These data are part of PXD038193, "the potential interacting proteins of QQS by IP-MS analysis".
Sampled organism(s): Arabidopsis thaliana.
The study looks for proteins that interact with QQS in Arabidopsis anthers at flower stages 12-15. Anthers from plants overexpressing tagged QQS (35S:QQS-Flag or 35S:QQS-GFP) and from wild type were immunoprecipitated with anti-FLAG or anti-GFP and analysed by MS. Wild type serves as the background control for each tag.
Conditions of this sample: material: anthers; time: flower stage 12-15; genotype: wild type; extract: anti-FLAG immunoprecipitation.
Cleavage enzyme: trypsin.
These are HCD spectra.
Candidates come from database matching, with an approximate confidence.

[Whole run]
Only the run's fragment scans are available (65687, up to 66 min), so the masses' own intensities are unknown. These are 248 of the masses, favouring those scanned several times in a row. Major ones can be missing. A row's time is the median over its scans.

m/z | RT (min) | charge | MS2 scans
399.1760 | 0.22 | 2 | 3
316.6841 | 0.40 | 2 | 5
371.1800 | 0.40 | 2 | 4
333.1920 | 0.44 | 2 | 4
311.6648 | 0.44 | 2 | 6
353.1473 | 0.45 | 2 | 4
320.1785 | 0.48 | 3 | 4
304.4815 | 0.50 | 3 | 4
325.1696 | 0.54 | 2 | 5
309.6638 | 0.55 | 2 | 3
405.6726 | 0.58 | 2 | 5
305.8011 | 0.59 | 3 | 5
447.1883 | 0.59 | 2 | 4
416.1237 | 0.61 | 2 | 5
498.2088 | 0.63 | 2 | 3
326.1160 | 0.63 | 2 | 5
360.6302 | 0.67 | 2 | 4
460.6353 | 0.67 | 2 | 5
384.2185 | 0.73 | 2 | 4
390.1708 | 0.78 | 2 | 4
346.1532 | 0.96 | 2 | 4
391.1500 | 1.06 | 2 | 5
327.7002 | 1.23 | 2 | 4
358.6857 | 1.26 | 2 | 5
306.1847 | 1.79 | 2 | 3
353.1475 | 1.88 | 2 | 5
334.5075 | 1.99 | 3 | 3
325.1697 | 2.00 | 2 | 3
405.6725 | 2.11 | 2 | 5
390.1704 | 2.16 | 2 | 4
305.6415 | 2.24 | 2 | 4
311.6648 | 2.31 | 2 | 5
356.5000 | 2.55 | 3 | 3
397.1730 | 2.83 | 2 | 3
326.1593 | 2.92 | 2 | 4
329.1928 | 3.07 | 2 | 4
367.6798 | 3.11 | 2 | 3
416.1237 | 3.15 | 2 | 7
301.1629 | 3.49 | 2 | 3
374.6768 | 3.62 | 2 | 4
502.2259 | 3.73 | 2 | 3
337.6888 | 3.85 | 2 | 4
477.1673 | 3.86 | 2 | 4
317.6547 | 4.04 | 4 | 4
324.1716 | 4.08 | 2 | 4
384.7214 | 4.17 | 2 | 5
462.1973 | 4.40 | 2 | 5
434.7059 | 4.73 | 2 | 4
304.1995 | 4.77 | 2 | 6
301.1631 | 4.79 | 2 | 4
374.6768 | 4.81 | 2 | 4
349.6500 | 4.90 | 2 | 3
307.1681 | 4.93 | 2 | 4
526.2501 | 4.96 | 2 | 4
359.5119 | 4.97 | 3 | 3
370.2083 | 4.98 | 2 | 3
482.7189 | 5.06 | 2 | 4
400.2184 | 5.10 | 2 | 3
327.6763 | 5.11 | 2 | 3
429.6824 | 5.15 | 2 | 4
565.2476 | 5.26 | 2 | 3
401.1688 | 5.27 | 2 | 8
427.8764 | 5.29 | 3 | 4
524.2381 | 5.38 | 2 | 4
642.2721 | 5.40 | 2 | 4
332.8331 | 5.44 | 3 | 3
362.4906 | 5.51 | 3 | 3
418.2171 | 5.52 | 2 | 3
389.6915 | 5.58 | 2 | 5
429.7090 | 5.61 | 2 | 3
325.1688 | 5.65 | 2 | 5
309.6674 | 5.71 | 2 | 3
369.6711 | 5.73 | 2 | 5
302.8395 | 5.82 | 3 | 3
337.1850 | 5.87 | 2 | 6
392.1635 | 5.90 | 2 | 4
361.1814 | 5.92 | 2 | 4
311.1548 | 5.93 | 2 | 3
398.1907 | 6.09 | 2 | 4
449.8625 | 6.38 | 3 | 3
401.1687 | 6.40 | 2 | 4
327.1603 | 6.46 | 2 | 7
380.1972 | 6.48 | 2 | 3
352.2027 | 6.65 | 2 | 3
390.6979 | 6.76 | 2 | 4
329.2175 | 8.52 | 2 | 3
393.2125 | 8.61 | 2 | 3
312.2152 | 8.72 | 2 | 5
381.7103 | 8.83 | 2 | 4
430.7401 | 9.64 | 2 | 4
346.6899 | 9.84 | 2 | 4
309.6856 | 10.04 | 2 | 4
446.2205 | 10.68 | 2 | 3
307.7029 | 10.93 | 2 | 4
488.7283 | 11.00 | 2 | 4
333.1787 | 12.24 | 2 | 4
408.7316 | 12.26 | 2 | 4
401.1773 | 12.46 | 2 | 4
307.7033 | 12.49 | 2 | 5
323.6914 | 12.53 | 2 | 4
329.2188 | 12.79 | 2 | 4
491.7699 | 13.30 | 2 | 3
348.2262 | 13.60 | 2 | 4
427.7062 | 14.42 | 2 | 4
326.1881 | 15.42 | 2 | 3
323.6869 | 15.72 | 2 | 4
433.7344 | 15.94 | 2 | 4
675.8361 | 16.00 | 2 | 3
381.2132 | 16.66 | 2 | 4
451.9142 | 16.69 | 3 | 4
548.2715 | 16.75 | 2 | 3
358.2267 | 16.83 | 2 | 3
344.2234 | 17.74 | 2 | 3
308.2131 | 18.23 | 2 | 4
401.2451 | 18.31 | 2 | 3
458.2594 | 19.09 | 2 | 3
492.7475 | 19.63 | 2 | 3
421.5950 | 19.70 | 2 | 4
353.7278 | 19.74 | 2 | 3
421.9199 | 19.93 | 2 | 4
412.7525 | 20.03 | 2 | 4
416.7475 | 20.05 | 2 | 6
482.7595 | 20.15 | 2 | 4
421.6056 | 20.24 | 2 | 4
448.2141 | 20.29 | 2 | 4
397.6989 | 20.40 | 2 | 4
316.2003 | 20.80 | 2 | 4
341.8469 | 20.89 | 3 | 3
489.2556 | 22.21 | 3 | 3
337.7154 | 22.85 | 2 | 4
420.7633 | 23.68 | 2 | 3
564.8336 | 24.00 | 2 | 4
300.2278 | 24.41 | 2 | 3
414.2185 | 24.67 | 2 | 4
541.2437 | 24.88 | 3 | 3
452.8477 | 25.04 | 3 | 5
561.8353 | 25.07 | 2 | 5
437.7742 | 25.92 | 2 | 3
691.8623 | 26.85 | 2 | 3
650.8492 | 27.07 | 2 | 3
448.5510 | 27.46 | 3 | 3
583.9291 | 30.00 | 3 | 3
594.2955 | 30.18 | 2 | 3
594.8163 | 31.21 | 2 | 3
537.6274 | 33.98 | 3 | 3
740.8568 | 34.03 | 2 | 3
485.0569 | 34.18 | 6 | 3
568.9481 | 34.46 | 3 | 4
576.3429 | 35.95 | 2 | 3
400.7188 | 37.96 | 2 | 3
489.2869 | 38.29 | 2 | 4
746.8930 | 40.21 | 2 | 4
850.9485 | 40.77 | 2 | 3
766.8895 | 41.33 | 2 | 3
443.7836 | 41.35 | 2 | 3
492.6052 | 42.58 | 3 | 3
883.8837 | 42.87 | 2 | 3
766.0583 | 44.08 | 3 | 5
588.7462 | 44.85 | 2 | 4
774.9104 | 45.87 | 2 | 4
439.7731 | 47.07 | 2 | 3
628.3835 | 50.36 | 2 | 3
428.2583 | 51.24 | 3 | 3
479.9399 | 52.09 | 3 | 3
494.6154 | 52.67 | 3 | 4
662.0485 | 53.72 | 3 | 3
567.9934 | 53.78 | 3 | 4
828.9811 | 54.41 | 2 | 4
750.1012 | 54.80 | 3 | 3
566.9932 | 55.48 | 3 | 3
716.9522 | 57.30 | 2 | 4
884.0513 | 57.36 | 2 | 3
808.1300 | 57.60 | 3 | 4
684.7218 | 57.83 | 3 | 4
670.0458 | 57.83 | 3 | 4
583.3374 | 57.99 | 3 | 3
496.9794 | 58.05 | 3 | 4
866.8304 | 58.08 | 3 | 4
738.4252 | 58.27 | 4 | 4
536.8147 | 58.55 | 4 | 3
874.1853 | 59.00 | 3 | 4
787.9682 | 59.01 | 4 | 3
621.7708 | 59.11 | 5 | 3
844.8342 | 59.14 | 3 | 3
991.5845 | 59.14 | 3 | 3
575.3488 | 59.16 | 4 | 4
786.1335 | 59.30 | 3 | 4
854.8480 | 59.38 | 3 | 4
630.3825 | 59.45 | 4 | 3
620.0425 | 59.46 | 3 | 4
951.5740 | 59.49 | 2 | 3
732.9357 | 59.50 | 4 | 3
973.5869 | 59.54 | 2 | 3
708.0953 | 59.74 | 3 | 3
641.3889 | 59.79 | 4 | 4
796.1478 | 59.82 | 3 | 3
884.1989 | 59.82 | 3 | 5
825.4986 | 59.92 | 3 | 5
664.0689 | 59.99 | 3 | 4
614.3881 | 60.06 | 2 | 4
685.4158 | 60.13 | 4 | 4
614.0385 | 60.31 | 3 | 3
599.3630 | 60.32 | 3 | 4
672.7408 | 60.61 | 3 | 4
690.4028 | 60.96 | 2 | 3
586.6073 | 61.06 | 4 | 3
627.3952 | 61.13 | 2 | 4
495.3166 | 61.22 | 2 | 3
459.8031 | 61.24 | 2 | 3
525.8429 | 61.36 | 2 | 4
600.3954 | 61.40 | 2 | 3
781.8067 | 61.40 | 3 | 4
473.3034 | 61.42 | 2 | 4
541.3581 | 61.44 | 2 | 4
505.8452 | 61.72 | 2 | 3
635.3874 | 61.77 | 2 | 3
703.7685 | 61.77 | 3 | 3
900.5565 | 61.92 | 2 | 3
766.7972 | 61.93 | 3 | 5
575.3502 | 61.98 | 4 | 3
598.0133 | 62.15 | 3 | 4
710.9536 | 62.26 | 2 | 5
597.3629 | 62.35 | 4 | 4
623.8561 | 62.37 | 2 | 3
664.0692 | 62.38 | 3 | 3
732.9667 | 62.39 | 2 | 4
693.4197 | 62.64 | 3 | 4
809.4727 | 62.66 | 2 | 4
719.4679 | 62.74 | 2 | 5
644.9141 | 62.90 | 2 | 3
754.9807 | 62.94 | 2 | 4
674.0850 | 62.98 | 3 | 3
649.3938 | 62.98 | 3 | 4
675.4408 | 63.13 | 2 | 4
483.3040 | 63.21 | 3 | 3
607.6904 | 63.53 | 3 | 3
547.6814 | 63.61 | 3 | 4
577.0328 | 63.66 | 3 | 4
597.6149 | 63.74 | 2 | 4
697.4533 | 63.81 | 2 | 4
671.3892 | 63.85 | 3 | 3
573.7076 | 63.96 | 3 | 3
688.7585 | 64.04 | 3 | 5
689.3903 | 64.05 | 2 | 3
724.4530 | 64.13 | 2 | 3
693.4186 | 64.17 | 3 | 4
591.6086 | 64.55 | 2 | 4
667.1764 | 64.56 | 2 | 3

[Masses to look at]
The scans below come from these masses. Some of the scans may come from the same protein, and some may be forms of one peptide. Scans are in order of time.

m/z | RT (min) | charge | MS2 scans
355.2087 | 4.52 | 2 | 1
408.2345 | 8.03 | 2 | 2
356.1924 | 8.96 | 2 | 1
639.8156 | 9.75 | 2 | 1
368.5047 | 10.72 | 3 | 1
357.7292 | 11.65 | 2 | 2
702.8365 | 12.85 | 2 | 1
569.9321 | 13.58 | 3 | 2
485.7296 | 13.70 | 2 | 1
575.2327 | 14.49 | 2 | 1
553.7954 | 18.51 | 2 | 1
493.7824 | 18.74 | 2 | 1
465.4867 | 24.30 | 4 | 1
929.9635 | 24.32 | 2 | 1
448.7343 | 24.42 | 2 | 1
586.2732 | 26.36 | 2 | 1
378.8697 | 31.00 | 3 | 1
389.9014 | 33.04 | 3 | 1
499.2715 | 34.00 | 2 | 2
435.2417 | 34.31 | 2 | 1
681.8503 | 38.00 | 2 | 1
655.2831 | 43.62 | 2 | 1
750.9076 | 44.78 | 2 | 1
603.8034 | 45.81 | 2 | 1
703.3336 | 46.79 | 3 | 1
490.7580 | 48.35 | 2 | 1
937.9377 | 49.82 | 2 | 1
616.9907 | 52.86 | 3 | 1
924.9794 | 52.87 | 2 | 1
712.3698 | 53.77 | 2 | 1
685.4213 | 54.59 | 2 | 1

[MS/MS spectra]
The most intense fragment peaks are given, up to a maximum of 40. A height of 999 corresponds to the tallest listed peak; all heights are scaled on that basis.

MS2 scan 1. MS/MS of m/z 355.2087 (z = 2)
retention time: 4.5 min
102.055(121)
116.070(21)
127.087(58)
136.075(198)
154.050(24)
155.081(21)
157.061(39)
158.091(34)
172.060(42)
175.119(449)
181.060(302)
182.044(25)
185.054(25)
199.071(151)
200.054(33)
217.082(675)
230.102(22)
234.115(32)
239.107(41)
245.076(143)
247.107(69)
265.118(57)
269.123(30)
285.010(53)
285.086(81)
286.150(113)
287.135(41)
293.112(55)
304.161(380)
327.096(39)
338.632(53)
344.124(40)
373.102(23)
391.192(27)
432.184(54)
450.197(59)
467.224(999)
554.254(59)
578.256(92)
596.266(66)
Sequence: not identified

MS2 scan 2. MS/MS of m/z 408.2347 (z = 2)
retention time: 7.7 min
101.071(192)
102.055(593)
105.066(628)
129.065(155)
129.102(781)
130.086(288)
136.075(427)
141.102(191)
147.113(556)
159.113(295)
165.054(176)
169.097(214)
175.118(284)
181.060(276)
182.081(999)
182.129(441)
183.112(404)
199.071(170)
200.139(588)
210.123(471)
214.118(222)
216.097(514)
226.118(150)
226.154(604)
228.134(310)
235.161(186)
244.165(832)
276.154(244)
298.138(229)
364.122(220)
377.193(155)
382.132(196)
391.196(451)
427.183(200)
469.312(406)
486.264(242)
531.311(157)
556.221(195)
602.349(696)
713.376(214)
Sequence: NVAAAIEK, high
Peak identities:
- y(1), 147.11
- y(2), 276.15
- y(5), 531.31
- y(6), 602.35
- b(2), 214.12
- y(1)-H2O, 129.10
- y(1)-NH3, 130.09
- immonium E, 102.06

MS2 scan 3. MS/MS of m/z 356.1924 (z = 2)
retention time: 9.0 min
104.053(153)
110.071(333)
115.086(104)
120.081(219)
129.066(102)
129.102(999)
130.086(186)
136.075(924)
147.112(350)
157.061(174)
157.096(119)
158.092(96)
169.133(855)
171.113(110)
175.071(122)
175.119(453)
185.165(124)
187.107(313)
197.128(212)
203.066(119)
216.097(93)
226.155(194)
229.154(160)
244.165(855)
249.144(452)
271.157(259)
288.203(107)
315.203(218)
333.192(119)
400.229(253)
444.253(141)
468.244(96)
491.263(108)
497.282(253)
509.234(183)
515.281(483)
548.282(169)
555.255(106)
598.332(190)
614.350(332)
Sequence: DVPGAPR, high
Peak identities:
- y(1), 175.12
- y(4), 400.23
- y(5), 497.28
- y(5)^2, 249.14
- y(1)-NH3, 158.09
- a(2), 187.11

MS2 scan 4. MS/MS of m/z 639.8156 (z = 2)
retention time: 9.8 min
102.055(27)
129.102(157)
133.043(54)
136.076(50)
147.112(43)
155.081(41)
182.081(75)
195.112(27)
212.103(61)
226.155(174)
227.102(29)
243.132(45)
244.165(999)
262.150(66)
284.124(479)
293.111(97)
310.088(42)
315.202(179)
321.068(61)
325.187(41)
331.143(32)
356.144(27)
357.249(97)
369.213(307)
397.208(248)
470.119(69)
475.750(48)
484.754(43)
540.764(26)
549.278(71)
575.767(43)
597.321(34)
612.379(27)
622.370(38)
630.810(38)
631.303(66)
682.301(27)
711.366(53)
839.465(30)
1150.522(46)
Sequence: KPEEINKEEY, very high
Peak identities:
- y(1), 182.08
- y(5), 682.30
- y(9), 1150.52
- y(9)^2, 575.77
- b(2), 226.16
- b(5), 597.32
- b(6), 711.37
- b(7), 839.47
- b(8)^2, 484.75
- b(9)^2, 549.28
- y(2)-H2O, 293.11
- b(8)-H2O^2, 475.75
- b(9)-NH3^2, 540.76
- precursor-H2O^2, 630.81
- precursor-NH3^2, 631.30
- internal PEE, 356.14
- immonium E, 102.06
- immonium Y, 136.08

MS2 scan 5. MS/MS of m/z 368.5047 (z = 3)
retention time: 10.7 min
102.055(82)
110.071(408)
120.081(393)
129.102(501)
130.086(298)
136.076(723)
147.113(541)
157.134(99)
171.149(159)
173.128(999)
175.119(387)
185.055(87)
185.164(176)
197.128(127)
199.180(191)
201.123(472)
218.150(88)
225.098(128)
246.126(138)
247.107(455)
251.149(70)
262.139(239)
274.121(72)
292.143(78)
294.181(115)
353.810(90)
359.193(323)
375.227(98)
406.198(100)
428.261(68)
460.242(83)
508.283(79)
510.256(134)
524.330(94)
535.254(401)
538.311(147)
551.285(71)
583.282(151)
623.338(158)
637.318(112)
Sequence: EYDLSHPDK, very high
Peak identities:
- y(1), 147.11
- y(2), 262.14
- y(3), 359.19
- y(5), 583.28
- y(5)^2, 292.14
- y(7)^2, 406.20
- y(1)-H2O, 129.10
- y(1)-NH3, 130.09
- a(1), 102.06
- immonium H, 110.07
- immonium Y, 136.08

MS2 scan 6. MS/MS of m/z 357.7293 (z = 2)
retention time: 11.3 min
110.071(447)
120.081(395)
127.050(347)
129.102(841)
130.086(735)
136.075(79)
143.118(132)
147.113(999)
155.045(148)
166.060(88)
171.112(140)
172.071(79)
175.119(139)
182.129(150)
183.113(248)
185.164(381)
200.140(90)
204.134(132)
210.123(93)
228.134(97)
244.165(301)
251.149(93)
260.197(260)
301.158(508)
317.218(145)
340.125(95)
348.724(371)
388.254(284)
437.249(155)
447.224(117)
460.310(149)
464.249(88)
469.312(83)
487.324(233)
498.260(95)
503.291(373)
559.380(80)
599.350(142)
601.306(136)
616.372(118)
Sequence: QVVAGLK, high
Peak identities:
- y(1), 147.11
- y(2), 260.20
- y(3), 317.22
- y(4), 388.25
- y(5), 487.32
- y(5)^2, 244.17
- b(2), 228.13
- y(1)-H2O, 129.10
- y(1)-NH3, 130.09
- b(2)-H2O, 210.12
- b(5)-H2O, 437.25
- a(2), 200.14
- precursor-H2O^2, 348.72

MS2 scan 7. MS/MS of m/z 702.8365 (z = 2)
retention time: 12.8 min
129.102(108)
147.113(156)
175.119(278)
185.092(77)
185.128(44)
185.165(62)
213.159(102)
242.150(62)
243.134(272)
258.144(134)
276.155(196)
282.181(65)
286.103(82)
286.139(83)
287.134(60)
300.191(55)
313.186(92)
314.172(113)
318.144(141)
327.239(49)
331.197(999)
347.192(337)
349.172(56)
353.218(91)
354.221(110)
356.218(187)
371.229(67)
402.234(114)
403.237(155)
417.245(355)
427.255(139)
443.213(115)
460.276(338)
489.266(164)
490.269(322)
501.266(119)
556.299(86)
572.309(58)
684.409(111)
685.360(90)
Sequence: PSEQEYVAPEQK, moderate
Peak identities:
- y(1), 147.11
- y(4), 501.27
- y(5), 572.31
- b(2), 185.09
- y(1)-H2O, 129.10
- y(2)-NH3, 258.14
- a(3), 286.14

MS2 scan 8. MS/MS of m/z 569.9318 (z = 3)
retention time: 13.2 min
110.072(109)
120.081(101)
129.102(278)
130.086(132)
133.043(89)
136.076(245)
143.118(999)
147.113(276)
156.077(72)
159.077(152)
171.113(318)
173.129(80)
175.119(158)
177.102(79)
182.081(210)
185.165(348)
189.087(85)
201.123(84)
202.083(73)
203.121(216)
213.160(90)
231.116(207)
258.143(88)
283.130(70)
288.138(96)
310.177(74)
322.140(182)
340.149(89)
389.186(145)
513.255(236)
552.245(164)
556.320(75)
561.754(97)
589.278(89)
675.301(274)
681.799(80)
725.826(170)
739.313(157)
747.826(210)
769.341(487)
Sequence: GLSTGDRPTC[+57.0215]DQC[+57.0215]LK, high
Peak identities:
- y(1), 147.11
- y(9)^2, 589.28
- y(11)^2, 675.30
- y(12)^2, 725.83
- y(13)^2, 769.34
- b(2), 171.11
- b(3), 258.14
- y(1)-H2O, 129.10
- y(1)-NH3, 130.09
- a(2), 143.12
- immonium C(cam), 133.04

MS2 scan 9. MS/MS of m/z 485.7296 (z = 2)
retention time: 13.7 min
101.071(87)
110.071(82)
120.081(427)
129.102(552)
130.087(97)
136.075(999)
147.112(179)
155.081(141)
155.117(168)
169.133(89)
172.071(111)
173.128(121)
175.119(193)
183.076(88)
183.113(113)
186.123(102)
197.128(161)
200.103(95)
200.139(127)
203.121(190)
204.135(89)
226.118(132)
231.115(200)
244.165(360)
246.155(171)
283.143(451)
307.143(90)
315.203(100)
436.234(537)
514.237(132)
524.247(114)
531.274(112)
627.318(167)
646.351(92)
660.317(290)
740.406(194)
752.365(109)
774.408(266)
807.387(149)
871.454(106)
Sequence: YFETDAPK, very high
Peak identities:
- y(1), 147.11
- y(2), 244.17
- y(3), 315.20
- y(5), 531.27
- y(6), 660.32
- y(7), 807.39
- y(1)-H2O, 129.10
- y(1)-NH3, 130.09
- a(2), 283.14
- immonium F, 120.08
- immonium Y, 136.08

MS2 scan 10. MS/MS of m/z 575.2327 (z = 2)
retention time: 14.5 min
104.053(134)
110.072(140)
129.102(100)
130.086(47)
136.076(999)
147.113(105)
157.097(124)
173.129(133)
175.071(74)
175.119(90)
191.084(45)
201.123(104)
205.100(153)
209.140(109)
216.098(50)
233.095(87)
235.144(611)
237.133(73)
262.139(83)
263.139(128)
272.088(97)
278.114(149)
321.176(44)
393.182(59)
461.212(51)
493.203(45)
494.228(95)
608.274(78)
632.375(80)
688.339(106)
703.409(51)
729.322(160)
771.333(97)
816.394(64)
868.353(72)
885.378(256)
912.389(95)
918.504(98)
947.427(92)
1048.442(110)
Sequence: DSSMGGYMSSK, high
Peak identities:
- y(1), 147.11
- y(3), 321.18
- y(7), 729.32
- y(1)-H2O, 129.10
- y(1)-NH3, 130.09
- b(3)-H2O, 272.09
- a(2), 175.07
- internal GGY, 278.11
- immonium M, 104.05
- immonium Y, 136.08

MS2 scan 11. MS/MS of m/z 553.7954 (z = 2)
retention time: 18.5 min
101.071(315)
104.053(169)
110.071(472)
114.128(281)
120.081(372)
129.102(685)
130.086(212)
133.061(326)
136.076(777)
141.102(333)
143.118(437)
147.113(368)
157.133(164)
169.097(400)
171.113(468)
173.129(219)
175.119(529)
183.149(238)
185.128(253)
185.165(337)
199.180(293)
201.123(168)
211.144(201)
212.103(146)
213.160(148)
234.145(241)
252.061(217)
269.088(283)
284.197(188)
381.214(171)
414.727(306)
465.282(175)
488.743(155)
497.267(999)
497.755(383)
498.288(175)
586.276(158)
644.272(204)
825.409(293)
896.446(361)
Sequence: LPANSSGVFSK, very high
Peak identities:
- y(1), 147.11
- y(2), 234.15
- y(3), 381.21
- y(8), 825.41
- y(9), 896.45
- b(2), 211.14
- y(1)-H2O, 129.10
- y(1)-NH3, 130.09
- y(10)-NH3^2, 488.74
- a(2), 183.15
- immonium F, 120.08

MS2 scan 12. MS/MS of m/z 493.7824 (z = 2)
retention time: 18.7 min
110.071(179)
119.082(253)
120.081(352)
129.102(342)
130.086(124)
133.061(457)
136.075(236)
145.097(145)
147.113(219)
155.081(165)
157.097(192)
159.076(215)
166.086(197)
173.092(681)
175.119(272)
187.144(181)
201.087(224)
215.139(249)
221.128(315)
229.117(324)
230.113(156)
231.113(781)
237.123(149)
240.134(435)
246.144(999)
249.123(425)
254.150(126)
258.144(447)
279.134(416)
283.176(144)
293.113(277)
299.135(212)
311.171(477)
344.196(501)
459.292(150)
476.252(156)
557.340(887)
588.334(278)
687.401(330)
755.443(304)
Sequence: TGGTLPITAR, moderate
Peak identities:
- y(1), 175.12
- y(5), 557.34
- b(2), 159.08
- b(4)-H2O, 299.14

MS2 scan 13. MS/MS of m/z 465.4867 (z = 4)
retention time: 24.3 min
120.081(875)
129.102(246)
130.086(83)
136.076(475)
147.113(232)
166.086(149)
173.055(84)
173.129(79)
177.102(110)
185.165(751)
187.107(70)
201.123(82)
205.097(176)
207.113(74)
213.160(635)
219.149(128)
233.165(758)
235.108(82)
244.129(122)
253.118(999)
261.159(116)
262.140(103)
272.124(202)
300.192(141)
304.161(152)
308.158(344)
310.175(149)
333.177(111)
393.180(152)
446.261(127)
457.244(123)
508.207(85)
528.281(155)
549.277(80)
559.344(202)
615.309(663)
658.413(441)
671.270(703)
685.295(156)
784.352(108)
Sequence: KPEEINKEEYAAFYK, high
Peak identities:
- y(1), 147.11
- y(2), 310.18
- y(3), 457.24
- y(4), 528.28
- b(9)^2, 549.28
- y(1)-H2O, 129.10
- y(1)-NH3, 130.09
- immonium F, 120.08
- immonium Y, 136.08

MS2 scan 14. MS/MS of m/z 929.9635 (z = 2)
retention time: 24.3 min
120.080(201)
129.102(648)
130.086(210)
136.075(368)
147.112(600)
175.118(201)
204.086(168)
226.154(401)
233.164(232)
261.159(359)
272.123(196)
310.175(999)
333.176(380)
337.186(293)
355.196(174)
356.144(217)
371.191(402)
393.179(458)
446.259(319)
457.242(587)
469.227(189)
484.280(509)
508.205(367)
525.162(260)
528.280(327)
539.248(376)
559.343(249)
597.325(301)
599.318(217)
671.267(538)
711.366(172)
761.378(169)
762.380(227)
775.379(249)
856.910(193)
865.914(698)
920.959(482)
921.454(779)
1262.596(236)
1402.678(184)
Same neutral mass as scan 13, at another charge and at about the same time. Shared peaks include scan 13's y(1), y(2), y(3) and y(4).
Sequence: KPEEINKEEYAAFYK, very high
Peak identities:
- y(1), 147.11
- y(2), 310.18
- y(3), 457.24
- y(4), 528.28
- y(5), 599.32
- y(6), 762.38
- y(10), 1262.60
- y(14)^2, 865.91
- b(2), 226.15
- b(3), 355.20
- b(5), 597.33
- b(6), 711.37
- b(12), 1402.68
- b(13)^2, 775.38
- b(14)^2, 856.91
- y(1)-H2O, 129.10
- y(1)-NH3, 130.09
- b(3)-H2O, 337.19
- precursor-H2O^2, 920.96
- precursor-NH3^2, 921.45
- internal PEE, 356.14
- internal PEEI, 469.23
- immonium F, 120.08
- immonium Y, 136.08

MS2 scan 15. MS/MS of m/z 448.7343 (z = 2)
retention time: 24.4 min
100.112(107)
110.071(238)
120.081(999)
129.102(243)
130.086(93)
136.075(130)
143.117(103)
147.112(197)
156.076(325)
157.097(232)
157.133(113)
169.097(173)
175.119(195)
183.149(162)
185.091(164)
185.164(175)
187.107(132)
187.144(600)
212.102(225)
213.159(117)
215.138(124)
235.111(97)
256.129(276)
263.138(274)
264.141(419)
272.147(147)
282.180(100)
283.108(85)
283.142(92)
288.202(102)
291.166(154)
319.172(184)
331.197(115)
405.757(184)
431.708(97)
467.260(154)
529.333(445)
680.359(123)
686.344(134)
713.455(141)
Sequence: NPFAPTLH, low
Peak identities:
- y(1), 156.08
- y(4), 467.26
- b(2), 212.10
- immonium H, 110.07
- immonium F, 120.08

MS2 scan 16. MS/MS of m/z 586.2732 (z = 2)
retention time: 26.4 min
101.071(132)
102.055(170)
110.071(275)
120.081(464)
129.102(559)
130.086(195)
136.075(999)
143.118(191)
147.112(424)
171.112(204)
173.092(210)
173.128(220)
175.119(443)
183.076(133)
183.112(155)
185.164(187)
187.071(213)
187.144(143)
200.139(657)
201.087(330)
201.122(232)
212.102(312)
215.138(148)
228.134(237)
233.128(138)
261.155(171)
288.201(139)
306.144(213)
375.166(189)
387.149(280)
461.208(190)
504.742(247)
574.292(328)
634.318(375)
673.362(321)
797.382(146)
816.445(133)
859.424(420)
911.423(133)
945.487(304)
Sequence: YPNYPFENK, very high
Peak identities:
- y(1), 147.11
- y(2), 261.16
- y(5), 634.32
- y(6), 797.38
- y(7), 911.42
- y(8)^2, 504.74
- b(3), 375.17
- y(1)-H2O, 129.10
- y(1)-NH3, 130.09
- a(2), 233.13
- immonium E, 102.06
- immonium F, 120.08
- immonium Y, 136.08
Probable second peptide in the scan: EALGEVLNGDR/2 at m/z 586.80, with y(1) 175.12, b(2) 201.09, y(4) 461.21, y(5) 574.29, y(6) 673.36, y(8) 859.42

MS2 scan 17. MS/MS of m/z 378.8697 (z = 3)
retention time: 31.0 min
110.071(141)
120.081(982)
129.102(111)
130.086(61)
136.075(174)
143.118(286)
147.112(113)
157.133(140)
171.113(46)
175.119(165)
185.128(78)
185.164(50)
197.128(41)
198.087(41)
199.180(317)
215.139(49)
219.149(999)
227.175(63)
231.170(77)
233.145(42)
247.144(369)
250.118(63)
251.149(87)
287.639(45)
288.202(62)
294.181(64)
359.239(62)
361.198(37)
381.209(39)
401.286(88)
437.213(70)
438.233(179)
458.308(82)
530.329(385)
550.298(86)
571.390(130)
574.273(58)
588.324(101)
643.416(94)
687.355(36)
Sequence: IHELGFGSFK, very high
Peak identities:
- y(1), 147.11
- y(2), 294.18
- y(3), 381.21
- y(4), 438.23
- b(2), 251.15
- b(4)^2, 247.14
- b(5), 550.30
- y(1)-H2O, 129.10
- y(1)-NH3, 130.09
- internal HELG, 437.21
- immonium H, 110.07
- immonium F, 120.08

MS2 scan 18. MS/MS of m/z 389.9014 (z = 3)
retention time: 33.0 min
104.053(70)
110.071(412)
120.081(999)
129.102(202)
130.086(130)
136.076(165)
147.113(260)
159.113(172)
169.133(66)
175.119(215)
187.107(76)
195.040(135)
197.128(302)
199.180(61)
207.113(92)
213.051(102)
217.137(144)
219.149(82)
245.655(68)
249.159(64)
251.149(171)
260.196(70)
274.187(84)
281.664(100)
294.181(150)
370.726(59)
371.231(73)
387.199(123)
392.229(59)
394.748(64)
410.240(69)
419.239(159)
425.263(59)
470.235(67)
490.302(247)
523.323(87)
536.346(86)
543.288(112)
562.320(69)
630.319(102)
Sequence: QLSVLHPVFK, very high
Peak identities:
- y(1), 147.11
- y(2), 294.18
- y(3)^2, 197.13
- y(4), 490.30
- y(4)^2, 245.66
- y(6)^2, 370.73
- y(1)-H2O, 129.10
- y(1)-NH3, 130.09
- b(4)-H2O, 410.24
- b(5)-H2O, 523.32
- internal SV-CO, 159.11
- internal SV, 187.11
- internal LH, 251.15
- immonium H, 110.07
- immonium F, 120.08

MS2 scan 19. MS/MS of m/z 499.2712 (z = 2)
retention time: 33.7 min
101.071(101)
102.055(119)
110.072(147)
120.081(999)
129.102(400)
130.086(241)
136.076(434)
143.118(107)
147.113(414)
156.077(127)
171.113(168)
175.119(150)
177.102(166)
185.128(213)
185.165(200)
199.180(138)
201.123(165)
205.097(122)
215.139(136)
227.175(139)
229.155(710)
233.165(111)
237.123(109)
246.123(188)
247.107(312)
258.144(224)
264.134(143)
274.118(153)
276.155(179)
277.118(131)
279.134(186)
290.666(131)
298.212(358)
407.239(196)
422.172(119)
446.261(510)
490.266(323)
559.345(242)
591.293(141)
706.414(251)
Sequence: QYFLGLEK, very high
Peak identities:
- y(1), 147.11
- y(2), 276.16
- y(4), 446.26
- y(5), 559.35
- y(6), 706.41
- y(1)-H2O, 129.10
- y(1)-NH3, 130.09
- y(2)-H2O, 258.14
- b(2)-H2O, 274.12
- b(3)-NH3, 422.17
- b(5)-H2O, 591.29
- a(1), 101.07
- a(2), 264.13
- precursor-H2O^2, 490.27
- internal LG-CO, 143.12
- internal LG, 171.11
- immonium E, 102.06
- immonium F, 120.08
- immonium Y, 136.08

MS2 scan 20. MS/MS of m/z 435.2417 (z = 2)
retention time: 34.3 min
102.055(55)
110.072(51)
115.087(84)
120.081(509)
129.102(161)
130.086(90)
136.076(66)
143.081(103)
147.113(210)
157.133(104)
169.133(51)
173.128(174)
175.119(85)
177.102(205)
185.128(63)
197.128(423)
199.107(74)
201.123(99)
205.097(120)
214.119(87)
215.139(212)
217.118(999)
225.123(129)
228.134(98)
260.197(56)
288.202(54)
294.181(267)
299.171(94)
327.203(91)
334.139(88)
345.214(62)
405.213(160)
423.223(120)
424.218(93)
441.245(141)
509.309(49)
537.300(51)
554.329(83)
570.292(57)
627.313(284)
Sequence: VTVEFFK, very high
Peak identities:
- y(1), 147.11
- y(2), 294.18
- y(3), 441.25
- y(4), 570.29
- b(2), 201.12
- y(1)-H2O, 129.10
- y(1)-NH3, 130.09
- y(3)-NH3, 424.22
- a(2), 173.13
- immonium E, 102.06
- immonium F, 120.08

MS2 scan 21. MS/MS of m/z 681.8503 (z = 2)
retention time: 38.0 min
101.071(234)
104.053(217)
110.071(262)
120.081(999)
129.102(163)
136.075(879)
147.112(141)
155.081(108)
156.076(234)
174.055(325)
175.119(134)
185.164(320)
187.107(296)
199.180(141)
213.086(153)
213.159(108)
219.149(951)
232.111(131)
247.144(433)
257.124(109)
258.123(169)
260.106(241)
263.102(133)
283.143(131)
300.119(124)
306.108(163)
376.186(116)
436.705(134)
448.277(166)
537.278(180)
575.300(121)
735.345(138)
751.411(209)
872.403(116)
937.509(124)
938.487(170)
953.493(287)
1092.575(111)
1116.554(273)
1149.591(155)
Sequence: VFYGSDFVTVTK, high
Peak identities:
- y(1), 147.11
- y(4), 448.28
- y(9), 953.49
- y(10), 1116.55
- b(2), 247.14
- y(1)-H2O, 129.10
- a(2), 219.15
- internal DF, 263.10
- immonium F, 120.08
- immonium Y, 136.08

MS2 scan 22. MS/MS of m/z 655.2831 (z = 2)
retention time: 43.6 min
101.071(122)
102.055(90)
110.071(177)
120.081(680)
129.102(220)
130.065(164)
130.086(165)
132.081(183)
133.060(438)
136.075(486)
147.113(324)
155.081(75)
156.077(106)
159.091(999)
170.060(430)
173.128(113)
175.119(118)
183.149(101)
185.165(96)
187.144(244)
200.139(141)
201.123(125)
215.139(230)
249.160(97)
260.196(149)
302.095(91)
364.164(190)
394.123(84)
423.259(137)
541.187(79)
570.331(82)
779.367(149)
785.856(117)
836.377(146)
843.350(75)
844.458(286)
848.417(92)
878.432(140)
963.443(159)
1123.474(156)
Sequence: WC[+57.0215]DDYFYIK, very high
Peak identities:
- y(1), 147.11
- y(2), 260.20
- y(3), 423.26
- y(4), 570.33
- y(6), 848.42
- y(7), 963.44
- y(8), 1123.47
- y(1)-H2O, 129.10
- y(1)-NH3, 130.09
- internal DDY, 394.12
- immonium F, 120.08
- immonium Y, 136.08
- immonium W, 159.09

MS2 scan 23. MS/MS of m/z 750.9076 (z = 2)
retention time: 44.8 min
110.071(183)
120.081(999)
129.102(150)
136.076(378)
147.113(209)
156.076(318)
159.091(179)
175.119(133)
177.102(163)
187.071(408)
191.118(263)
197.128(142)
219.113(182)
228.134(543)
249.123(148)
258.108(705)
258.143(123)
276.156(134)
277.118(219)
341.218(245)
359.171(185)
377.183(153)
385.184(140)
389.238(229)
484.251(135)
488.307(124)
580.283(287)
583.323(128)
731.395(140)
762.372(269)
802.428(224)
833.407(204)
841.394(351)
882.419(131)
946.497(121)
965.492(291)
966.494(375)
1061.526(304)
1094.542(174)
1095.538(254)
Sequence: LNLVDLAGSENISR, very high
Peak identities:
- y(1), 175.12
- y(7), 762.37
- y(8), 833.41
- y(9), 946.50
- y(10), 1061.53
- b(2), 228.13
- b(3), 341.22

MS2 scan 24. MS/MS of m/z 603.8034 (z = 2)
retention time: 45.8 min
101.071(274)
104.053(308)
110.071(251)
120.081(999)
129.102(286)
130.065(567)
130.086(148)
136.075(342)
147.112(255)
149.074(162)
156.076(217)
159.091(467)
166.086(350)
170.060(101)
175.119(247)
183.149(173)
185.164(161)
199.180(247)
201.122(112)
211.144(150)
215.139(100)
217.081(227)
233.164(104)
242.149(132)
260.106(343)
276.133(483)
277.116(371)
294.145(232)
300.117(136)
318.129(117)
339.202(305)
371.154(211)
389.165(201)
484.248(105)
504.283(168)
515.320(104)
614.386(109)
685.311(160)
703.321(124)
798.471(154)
Sequence: TDTAISNPLQF, very high
Peak identities:
- y(1), 166.09
- y(2), 294.15
- y(4), 504.28
- b(2), 217.08
- b(3), 318.13
- b(4), 389.17
- b(7), 703.32
- y(2)-H2O, 276.13
- y(2)-NH3, 277.12
- b(3)-H2O, 300.12
- b(4)-H2O, 371.15
- b(7)-H2O, 685.31
- internal PLQ, 339.20
- immonium Q, 101.07
- immonium F, 120.08

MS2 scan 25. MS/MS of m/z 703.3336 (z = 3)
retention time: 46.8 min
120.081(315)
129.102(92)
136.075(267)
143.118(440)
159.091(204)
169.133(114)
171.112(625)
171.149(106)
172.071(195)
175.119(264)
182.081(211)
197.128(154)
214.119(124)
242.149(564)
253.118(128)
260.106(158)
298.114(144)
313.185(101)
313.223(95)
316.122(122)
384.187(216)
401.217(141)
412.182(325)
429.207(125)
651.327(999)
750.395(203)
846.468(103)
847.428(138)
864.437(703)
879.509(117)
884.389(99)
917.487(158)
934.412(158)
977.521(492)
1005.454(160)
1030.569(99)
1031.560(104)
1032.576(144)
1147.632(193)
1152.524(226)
Sequence: VAAVADSEGGVFASFDC[+57.0215]LHR, high
Peak identities:
- y(1), 175.12
- y(7), 934.41
- y(8), 1005.45
- y(9), 1152.52
- y(16)^2, 884.39
- b(2), 171.11
- b(3), 242.15
- a(2), 143.12
- internal GGV, 214.12
- internal AAVA, 313.19
- immonium F, 120.08

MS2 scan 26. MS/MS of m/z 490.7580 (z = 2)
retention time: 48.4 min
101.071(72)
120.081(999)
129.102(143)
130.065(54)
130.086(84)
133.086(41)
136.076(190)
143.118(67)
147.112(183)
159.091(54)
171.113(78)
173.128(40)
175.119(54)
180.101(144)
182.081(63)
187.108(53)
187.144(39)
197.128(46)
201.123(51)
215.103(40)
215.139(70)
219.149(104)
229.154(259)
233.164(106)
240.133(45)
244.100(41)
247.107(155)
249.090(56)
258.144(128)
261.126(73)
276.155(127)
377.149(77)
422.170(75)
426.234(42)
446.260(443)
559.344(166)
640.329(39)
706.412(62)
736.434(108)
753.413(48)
Against scan 19, the neutral mass is about 17.03 Da lighter. Shared peaks include scan 19's y(1), y(2), y(4), y(5) and y(6).
Sequence: [-17.0265]-QYFLGLEK, very high
Peak identities:
- y(1), 147.11
- y(2), 276.16
- y(4), 446.26
- y(5), 559.34
- y(6), 706.41
- b(3), 422.17
- y(1)-H2O, 129.10
- y(1)-NH3, 130.09
- y(2)-H2O, 258.14
- y(7)-H2O^2, 426.23
- a(2), 247.11
- internal LG-CO, 143.12
- internal LG, 171.11
- immonium Q, 101.07
- immonium F, 120.08
- immonium Y, 136.08

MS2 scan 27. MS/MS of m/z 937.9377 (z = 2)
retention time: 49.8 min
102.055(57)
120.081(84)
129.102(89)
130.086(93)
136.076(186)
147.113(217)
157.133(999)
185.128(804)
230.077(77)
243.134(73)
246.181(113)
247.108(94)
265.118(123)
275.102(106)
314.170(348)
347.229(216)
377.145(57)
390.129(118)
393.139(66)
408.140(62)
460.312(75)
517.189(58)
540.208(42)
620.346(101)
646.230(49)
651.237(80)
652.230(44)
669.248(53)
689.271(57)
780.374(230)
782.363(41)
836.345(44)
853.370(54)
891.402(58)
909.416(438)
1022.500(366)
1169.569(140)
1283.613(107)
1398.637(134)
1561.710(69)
Sequence: AIEYDNFIEC[+57.0215]C[+57.0215]LTVK, very high
Peak identities:
- y(1), 147.11
- y(2), 246.18
- y(3), 347.23
- y(4), 460.31
- y(5), 620.35
- y(6), 780.37
- y(7), 909.42
- y(8), 1022.50
- y(9), 1169.57
- y(10), 1283.61
- y(11), 1398.64
- y(12), 1561.71
- b(2), 185.13
- b(3), 314.17
- b(7), 853.37
- y(1)-H2O, 129.10
- y(1)-NH3, 130.09
- y(7)-H2O, 891.40
- b(6)-NH3, 689.27
- b(7)-NH3, 836.35
- a(2), 157.13
- internal DN, 230.08
- internal IE, 243.13
- internal DNF, 377.15
- internal EYD-H2O, 390.13
- internal YDN, 393.14
- internal EYD, 408.14
- internal YDNF, 540.21
- immonium E, 102.06
- immonium F, 120.08
- immonium Y, 136.08

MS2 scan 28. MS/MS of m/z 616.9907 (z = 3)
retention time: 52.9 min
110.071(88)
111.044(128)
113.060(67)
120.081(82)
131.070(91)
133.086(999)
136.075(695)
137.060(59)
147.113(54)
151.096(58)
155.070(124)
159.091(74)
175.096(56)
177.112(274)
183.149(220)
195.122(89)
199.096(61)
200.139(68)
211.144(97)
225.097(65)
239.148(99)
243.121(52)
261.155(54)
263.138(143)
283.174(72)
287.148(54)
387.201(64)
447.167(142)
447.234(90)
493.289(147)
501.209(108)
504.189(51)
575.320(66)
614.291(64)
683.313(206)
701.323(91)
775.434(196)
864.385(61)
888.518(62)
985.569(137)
Sequence: HSEFISYPISLWIEK, very high
Peak identities:
- y(1), 147.11
- y(3)^2, 195.12
- y(4), 575.32
- y(6), 775.43
- y(7), 888.52
- y(8), 985.57
- y(8)^2, 493.29
- b(2), 225.10
- b(4), 501.21
- b(5), 614.29
- b(6), 701.32
- b(7), 864.39
- b(6)-H2O, 683.31
- internal PI-CO, 183.15
- internal PI, 211.14
- internal SLW, 387.20
- immonium H, 110.07
- immonium F, 120.08
- immonium Y, 136.08
- immonium W, 159.09

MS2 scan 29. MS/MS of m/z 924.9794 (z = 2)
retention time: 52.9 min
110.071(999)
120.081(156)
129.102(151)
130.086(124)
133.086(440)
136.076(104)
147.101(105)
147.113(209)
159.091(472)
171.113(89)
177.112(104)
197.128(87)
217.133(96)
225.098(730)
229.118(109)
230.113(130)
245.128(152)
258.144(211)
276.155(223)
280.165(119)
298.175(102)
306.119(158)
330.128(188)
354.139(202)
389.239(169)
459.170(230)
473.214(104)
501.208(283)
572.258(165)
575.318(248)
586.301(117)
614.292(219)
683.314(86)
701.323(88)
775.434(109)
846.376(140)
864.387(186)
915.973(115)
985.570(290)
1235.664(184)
The same neutral mass as scan 28, in a different charge state and at about the same time. Recurring here: scan 28's b(4), b(5), b(6), b(7), y(1), y(4), y(6) and y(8).
Sequence: HSEFISYPISLWIEK, very high
Peak identities:
- y(1), 147.11
- y(2), 276.16
- y(3), 389.24
- y(4), 575.32
- y(6), 775.43
- y(8), 985.57
- y(10), 1235.66
- b(2), 225.10
- b(3), 354.14
- b(4), 501.21
- b(5), 614.29
- b(6), 701.32
- b(7), 864.39
- y(1)-H2O, 129.10
- y(1)-NH3, 130.09
- y(2)-H2O, 258.14
- b(6)-H2O, 683.31
- b(7)-H2O, 846.38
- a(4), 473.21
- a(5), 586.30
- precursor-H2O^2, 915.97
- internal PIS-H2O, 280.17
- internal PIS, 298.18
- immonium H, 110.07
- immonium F, 120.08
- immonium Y, 136.08
- immonium W, 159.09

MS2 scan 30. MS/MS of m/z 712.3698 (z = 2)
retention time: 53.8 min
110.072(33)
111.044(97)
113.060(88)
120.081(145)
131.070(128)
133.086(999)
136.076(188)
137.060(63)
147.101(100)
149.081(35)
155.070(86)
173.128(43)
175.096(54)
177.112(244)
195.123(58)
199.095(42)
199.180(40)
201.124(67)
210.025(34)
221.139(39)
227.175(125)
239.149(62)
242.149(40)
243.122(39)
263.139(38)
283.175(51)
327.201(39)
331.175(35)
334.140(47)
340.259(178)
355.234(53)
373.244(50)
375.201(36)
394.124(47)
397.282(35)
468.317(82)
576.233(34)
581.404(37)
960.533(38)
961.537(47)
Sequence: TSYFLAEVIHPF, low
Peak identities:
- y(2), 263.14
- b(3)-H2O, 334.14
- immonium H, 110.07
- immonium F, 120.08
- immonium Y, 136.08

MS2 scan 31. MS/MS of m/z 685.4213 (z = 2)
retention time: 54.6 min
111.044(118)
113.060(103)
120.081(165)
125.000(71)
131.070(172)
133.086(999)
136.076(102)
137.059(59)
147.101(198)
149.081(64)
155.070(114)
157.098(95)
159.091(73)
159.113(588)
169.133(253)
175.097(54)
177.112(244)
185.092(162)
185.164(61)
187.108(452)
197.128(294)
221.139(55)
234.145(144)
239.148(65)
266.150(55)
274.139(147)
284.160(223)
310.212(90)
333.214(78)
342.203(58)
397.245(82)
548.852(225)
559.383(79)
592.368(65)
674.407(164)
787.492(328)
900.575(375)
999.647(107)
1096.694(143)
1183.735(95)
Sequence: SVSPVILDLLVSK, very high
Peak identities:
- y(2), 234.15
- y(3), 333.21
- y(5), 559.38
- y(6), 674.41
- y(7), 787.49
- y(8), 900.58
- y(9), 999.65
- y(10), 1096.69
- y(10)^2, 548.85
- y(11), 1183.74
- y(11)^2, 592.37
- b(2), 187.11
- b(3), 274.14
- a(2), 159.11
- internal SP-CO, 157.10
- internal PV-CO, 169.13
- internal SP, 185.09
- internal PV, 197.13
- internal VSP-H2O, 266.15
- internal VSP, 284.16
- internal PVI, 310.21
- internal ILD, 342.20
- internal SPVI, 397.25

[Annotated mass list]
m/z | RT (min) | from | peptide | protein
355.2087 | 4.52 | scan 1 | unassigned | -
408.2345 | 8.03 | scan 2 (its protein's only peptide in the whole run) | NVAAAIEK | Alpha/beta-Hydrolases superfamily protein (F4I353) (rests on one peptide)
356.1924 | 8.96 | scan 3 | DVPGAPR | CPX1 (or a close relative)
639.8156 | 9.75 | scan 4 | KPEEINKEEY | HSP90-3 (or a close relative)
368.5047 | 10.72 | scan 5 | EYDLSHPDK | hypothetical protein (A0A7G2F6T4)
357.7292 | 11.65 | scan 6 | QVVAGLK | CYS2
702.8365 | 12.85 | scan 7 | PSEQEYVAPEQK (uncertain) | hypothetical protein (A0A7G2F6T4), if the peptide is right
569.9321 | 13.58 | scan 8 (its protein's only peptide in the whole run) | GLSTGDRPTC[+57.0215]DQC[+57.0215]LK | ARPC5A (rests on one peptide)
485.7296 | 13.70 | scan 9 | YFETDAPK | CPX1 (or a close relative)
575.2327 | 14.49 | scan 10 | DSSMGGYMSSK | HSP90-3
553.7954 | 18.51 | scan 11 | LPANSSGVFSK | EAP3
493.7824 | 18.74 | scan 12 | TGGTLPITAR (uncertain) | MCM3, if the peptide is right
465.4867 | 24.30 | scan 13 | KPEEINKEEYAAFYK | HSP90-3 (or a close relative)
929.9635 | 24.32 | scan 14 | KPEEINKEEYAAFYK | HSP90-3 (or a close relative)
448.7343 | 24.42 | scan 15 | NPFAPTLH (only a guess) | CPX1 (or a close relative), if the peptide is right
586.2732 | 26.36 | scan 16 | YPNYPFENK | TKPR2
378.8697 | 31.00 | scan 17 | IHELGFGSFK | TKPR2
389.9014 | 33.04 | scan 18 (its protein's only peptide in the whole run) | QLSVLHPVFK | LOX1 (rests on one peptide)
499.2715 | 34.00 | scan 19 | QYFLGLEK | LHCA3
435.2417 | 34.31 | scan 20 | VTVEFFK | KIN5D
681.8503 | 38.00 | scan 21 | VFYGSDFVTVTK | NIFU5
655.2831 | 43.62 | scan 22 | WC[+57.0215]DDYFYIK | CPX1
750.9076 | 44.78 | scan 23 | LNLVDLAGSENISR | KIN5D (or a close relative)
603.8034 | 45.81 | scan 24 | TDTAISNPLQF | CYS2
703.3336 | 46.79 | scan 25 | VAAVADSEGGVFASFDC[+57.0215]LHR | EAP3
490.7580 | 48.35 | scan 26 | [-17.0265]-QYFLGLEK | LHCA3
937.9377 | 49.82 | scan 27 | AIEYDNFIEC[+57.0215]C[+57.0215]LTVK | CML49 (or a close relative)
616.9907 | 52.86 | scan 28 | HSEFISYPISLWIEK | HSP90-3 (or a close relative)
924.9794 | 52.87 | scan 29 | HSEFISYPISLWIEK | HSP90-3 (or a close relative)
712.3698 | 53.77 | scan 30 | TSYFLAEVIHPF (only a guess) | SH3P3, if the peptide is right
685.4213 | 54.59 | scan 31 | SVSPVILDLLVSK | CML49

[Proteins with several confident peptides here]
- Scans 3, 9 and 22: 3 peptides of Coproporphyrinogen-III oxidase 1, chloroplastic (CPX1, Q9LR75). These scans cover residues 193-207 and 252-260 of its 386 residues. 2 of the peptides could also come from a close relative. Scan 15 may belong here too.
- Scans 4, 10, 13, 14, 28 and 29: 4 peptides of Heat shock protein 90-3 (HSP90-3, P51818). These scans cover residues 198-212, 271-285 and 592-602 of its 699 residues. 3 of the peptides could also come from a close relative.
- Scans 6 and 24: 2 peptides of Cysteine proteinase inhibitor 2 (CYS2, Q8L5T9). These scans cover residues 79-89 and 98-104 of its 147 residues.
- Scans 11 and 25: 2 peptides of Protein ENDOPLASMIC RETICULUM-ARRESTED PEN3 (EAP3, Q9S7R7). These scans cover residues 70-80 and 214-233 of its 460 residues.
- Scans 16 and 17: 2 peptides of Tetraketide alpha-pyrone reductase 2 (TKPR2, Q9CA28). These scans cover residues 267-275 and 293-302 of its 321 residues.
- Scans 20 and 23: 2 peptides of Kinesin-like protein KIN-5D (KIN5D, Q9LZU5). These scans cover residues 292-305 and 719-725 of its 1058 residues. 1 of the peptides could also come from a close relative.
- Scans 27 and 31: 2 peptides of Probable calcium-binding protein CML49 (CML49, Q8W4L0). These scans cover residues 265-277 and 287-301 of its 335 residues. 1 of the peptides could also come from a close relative.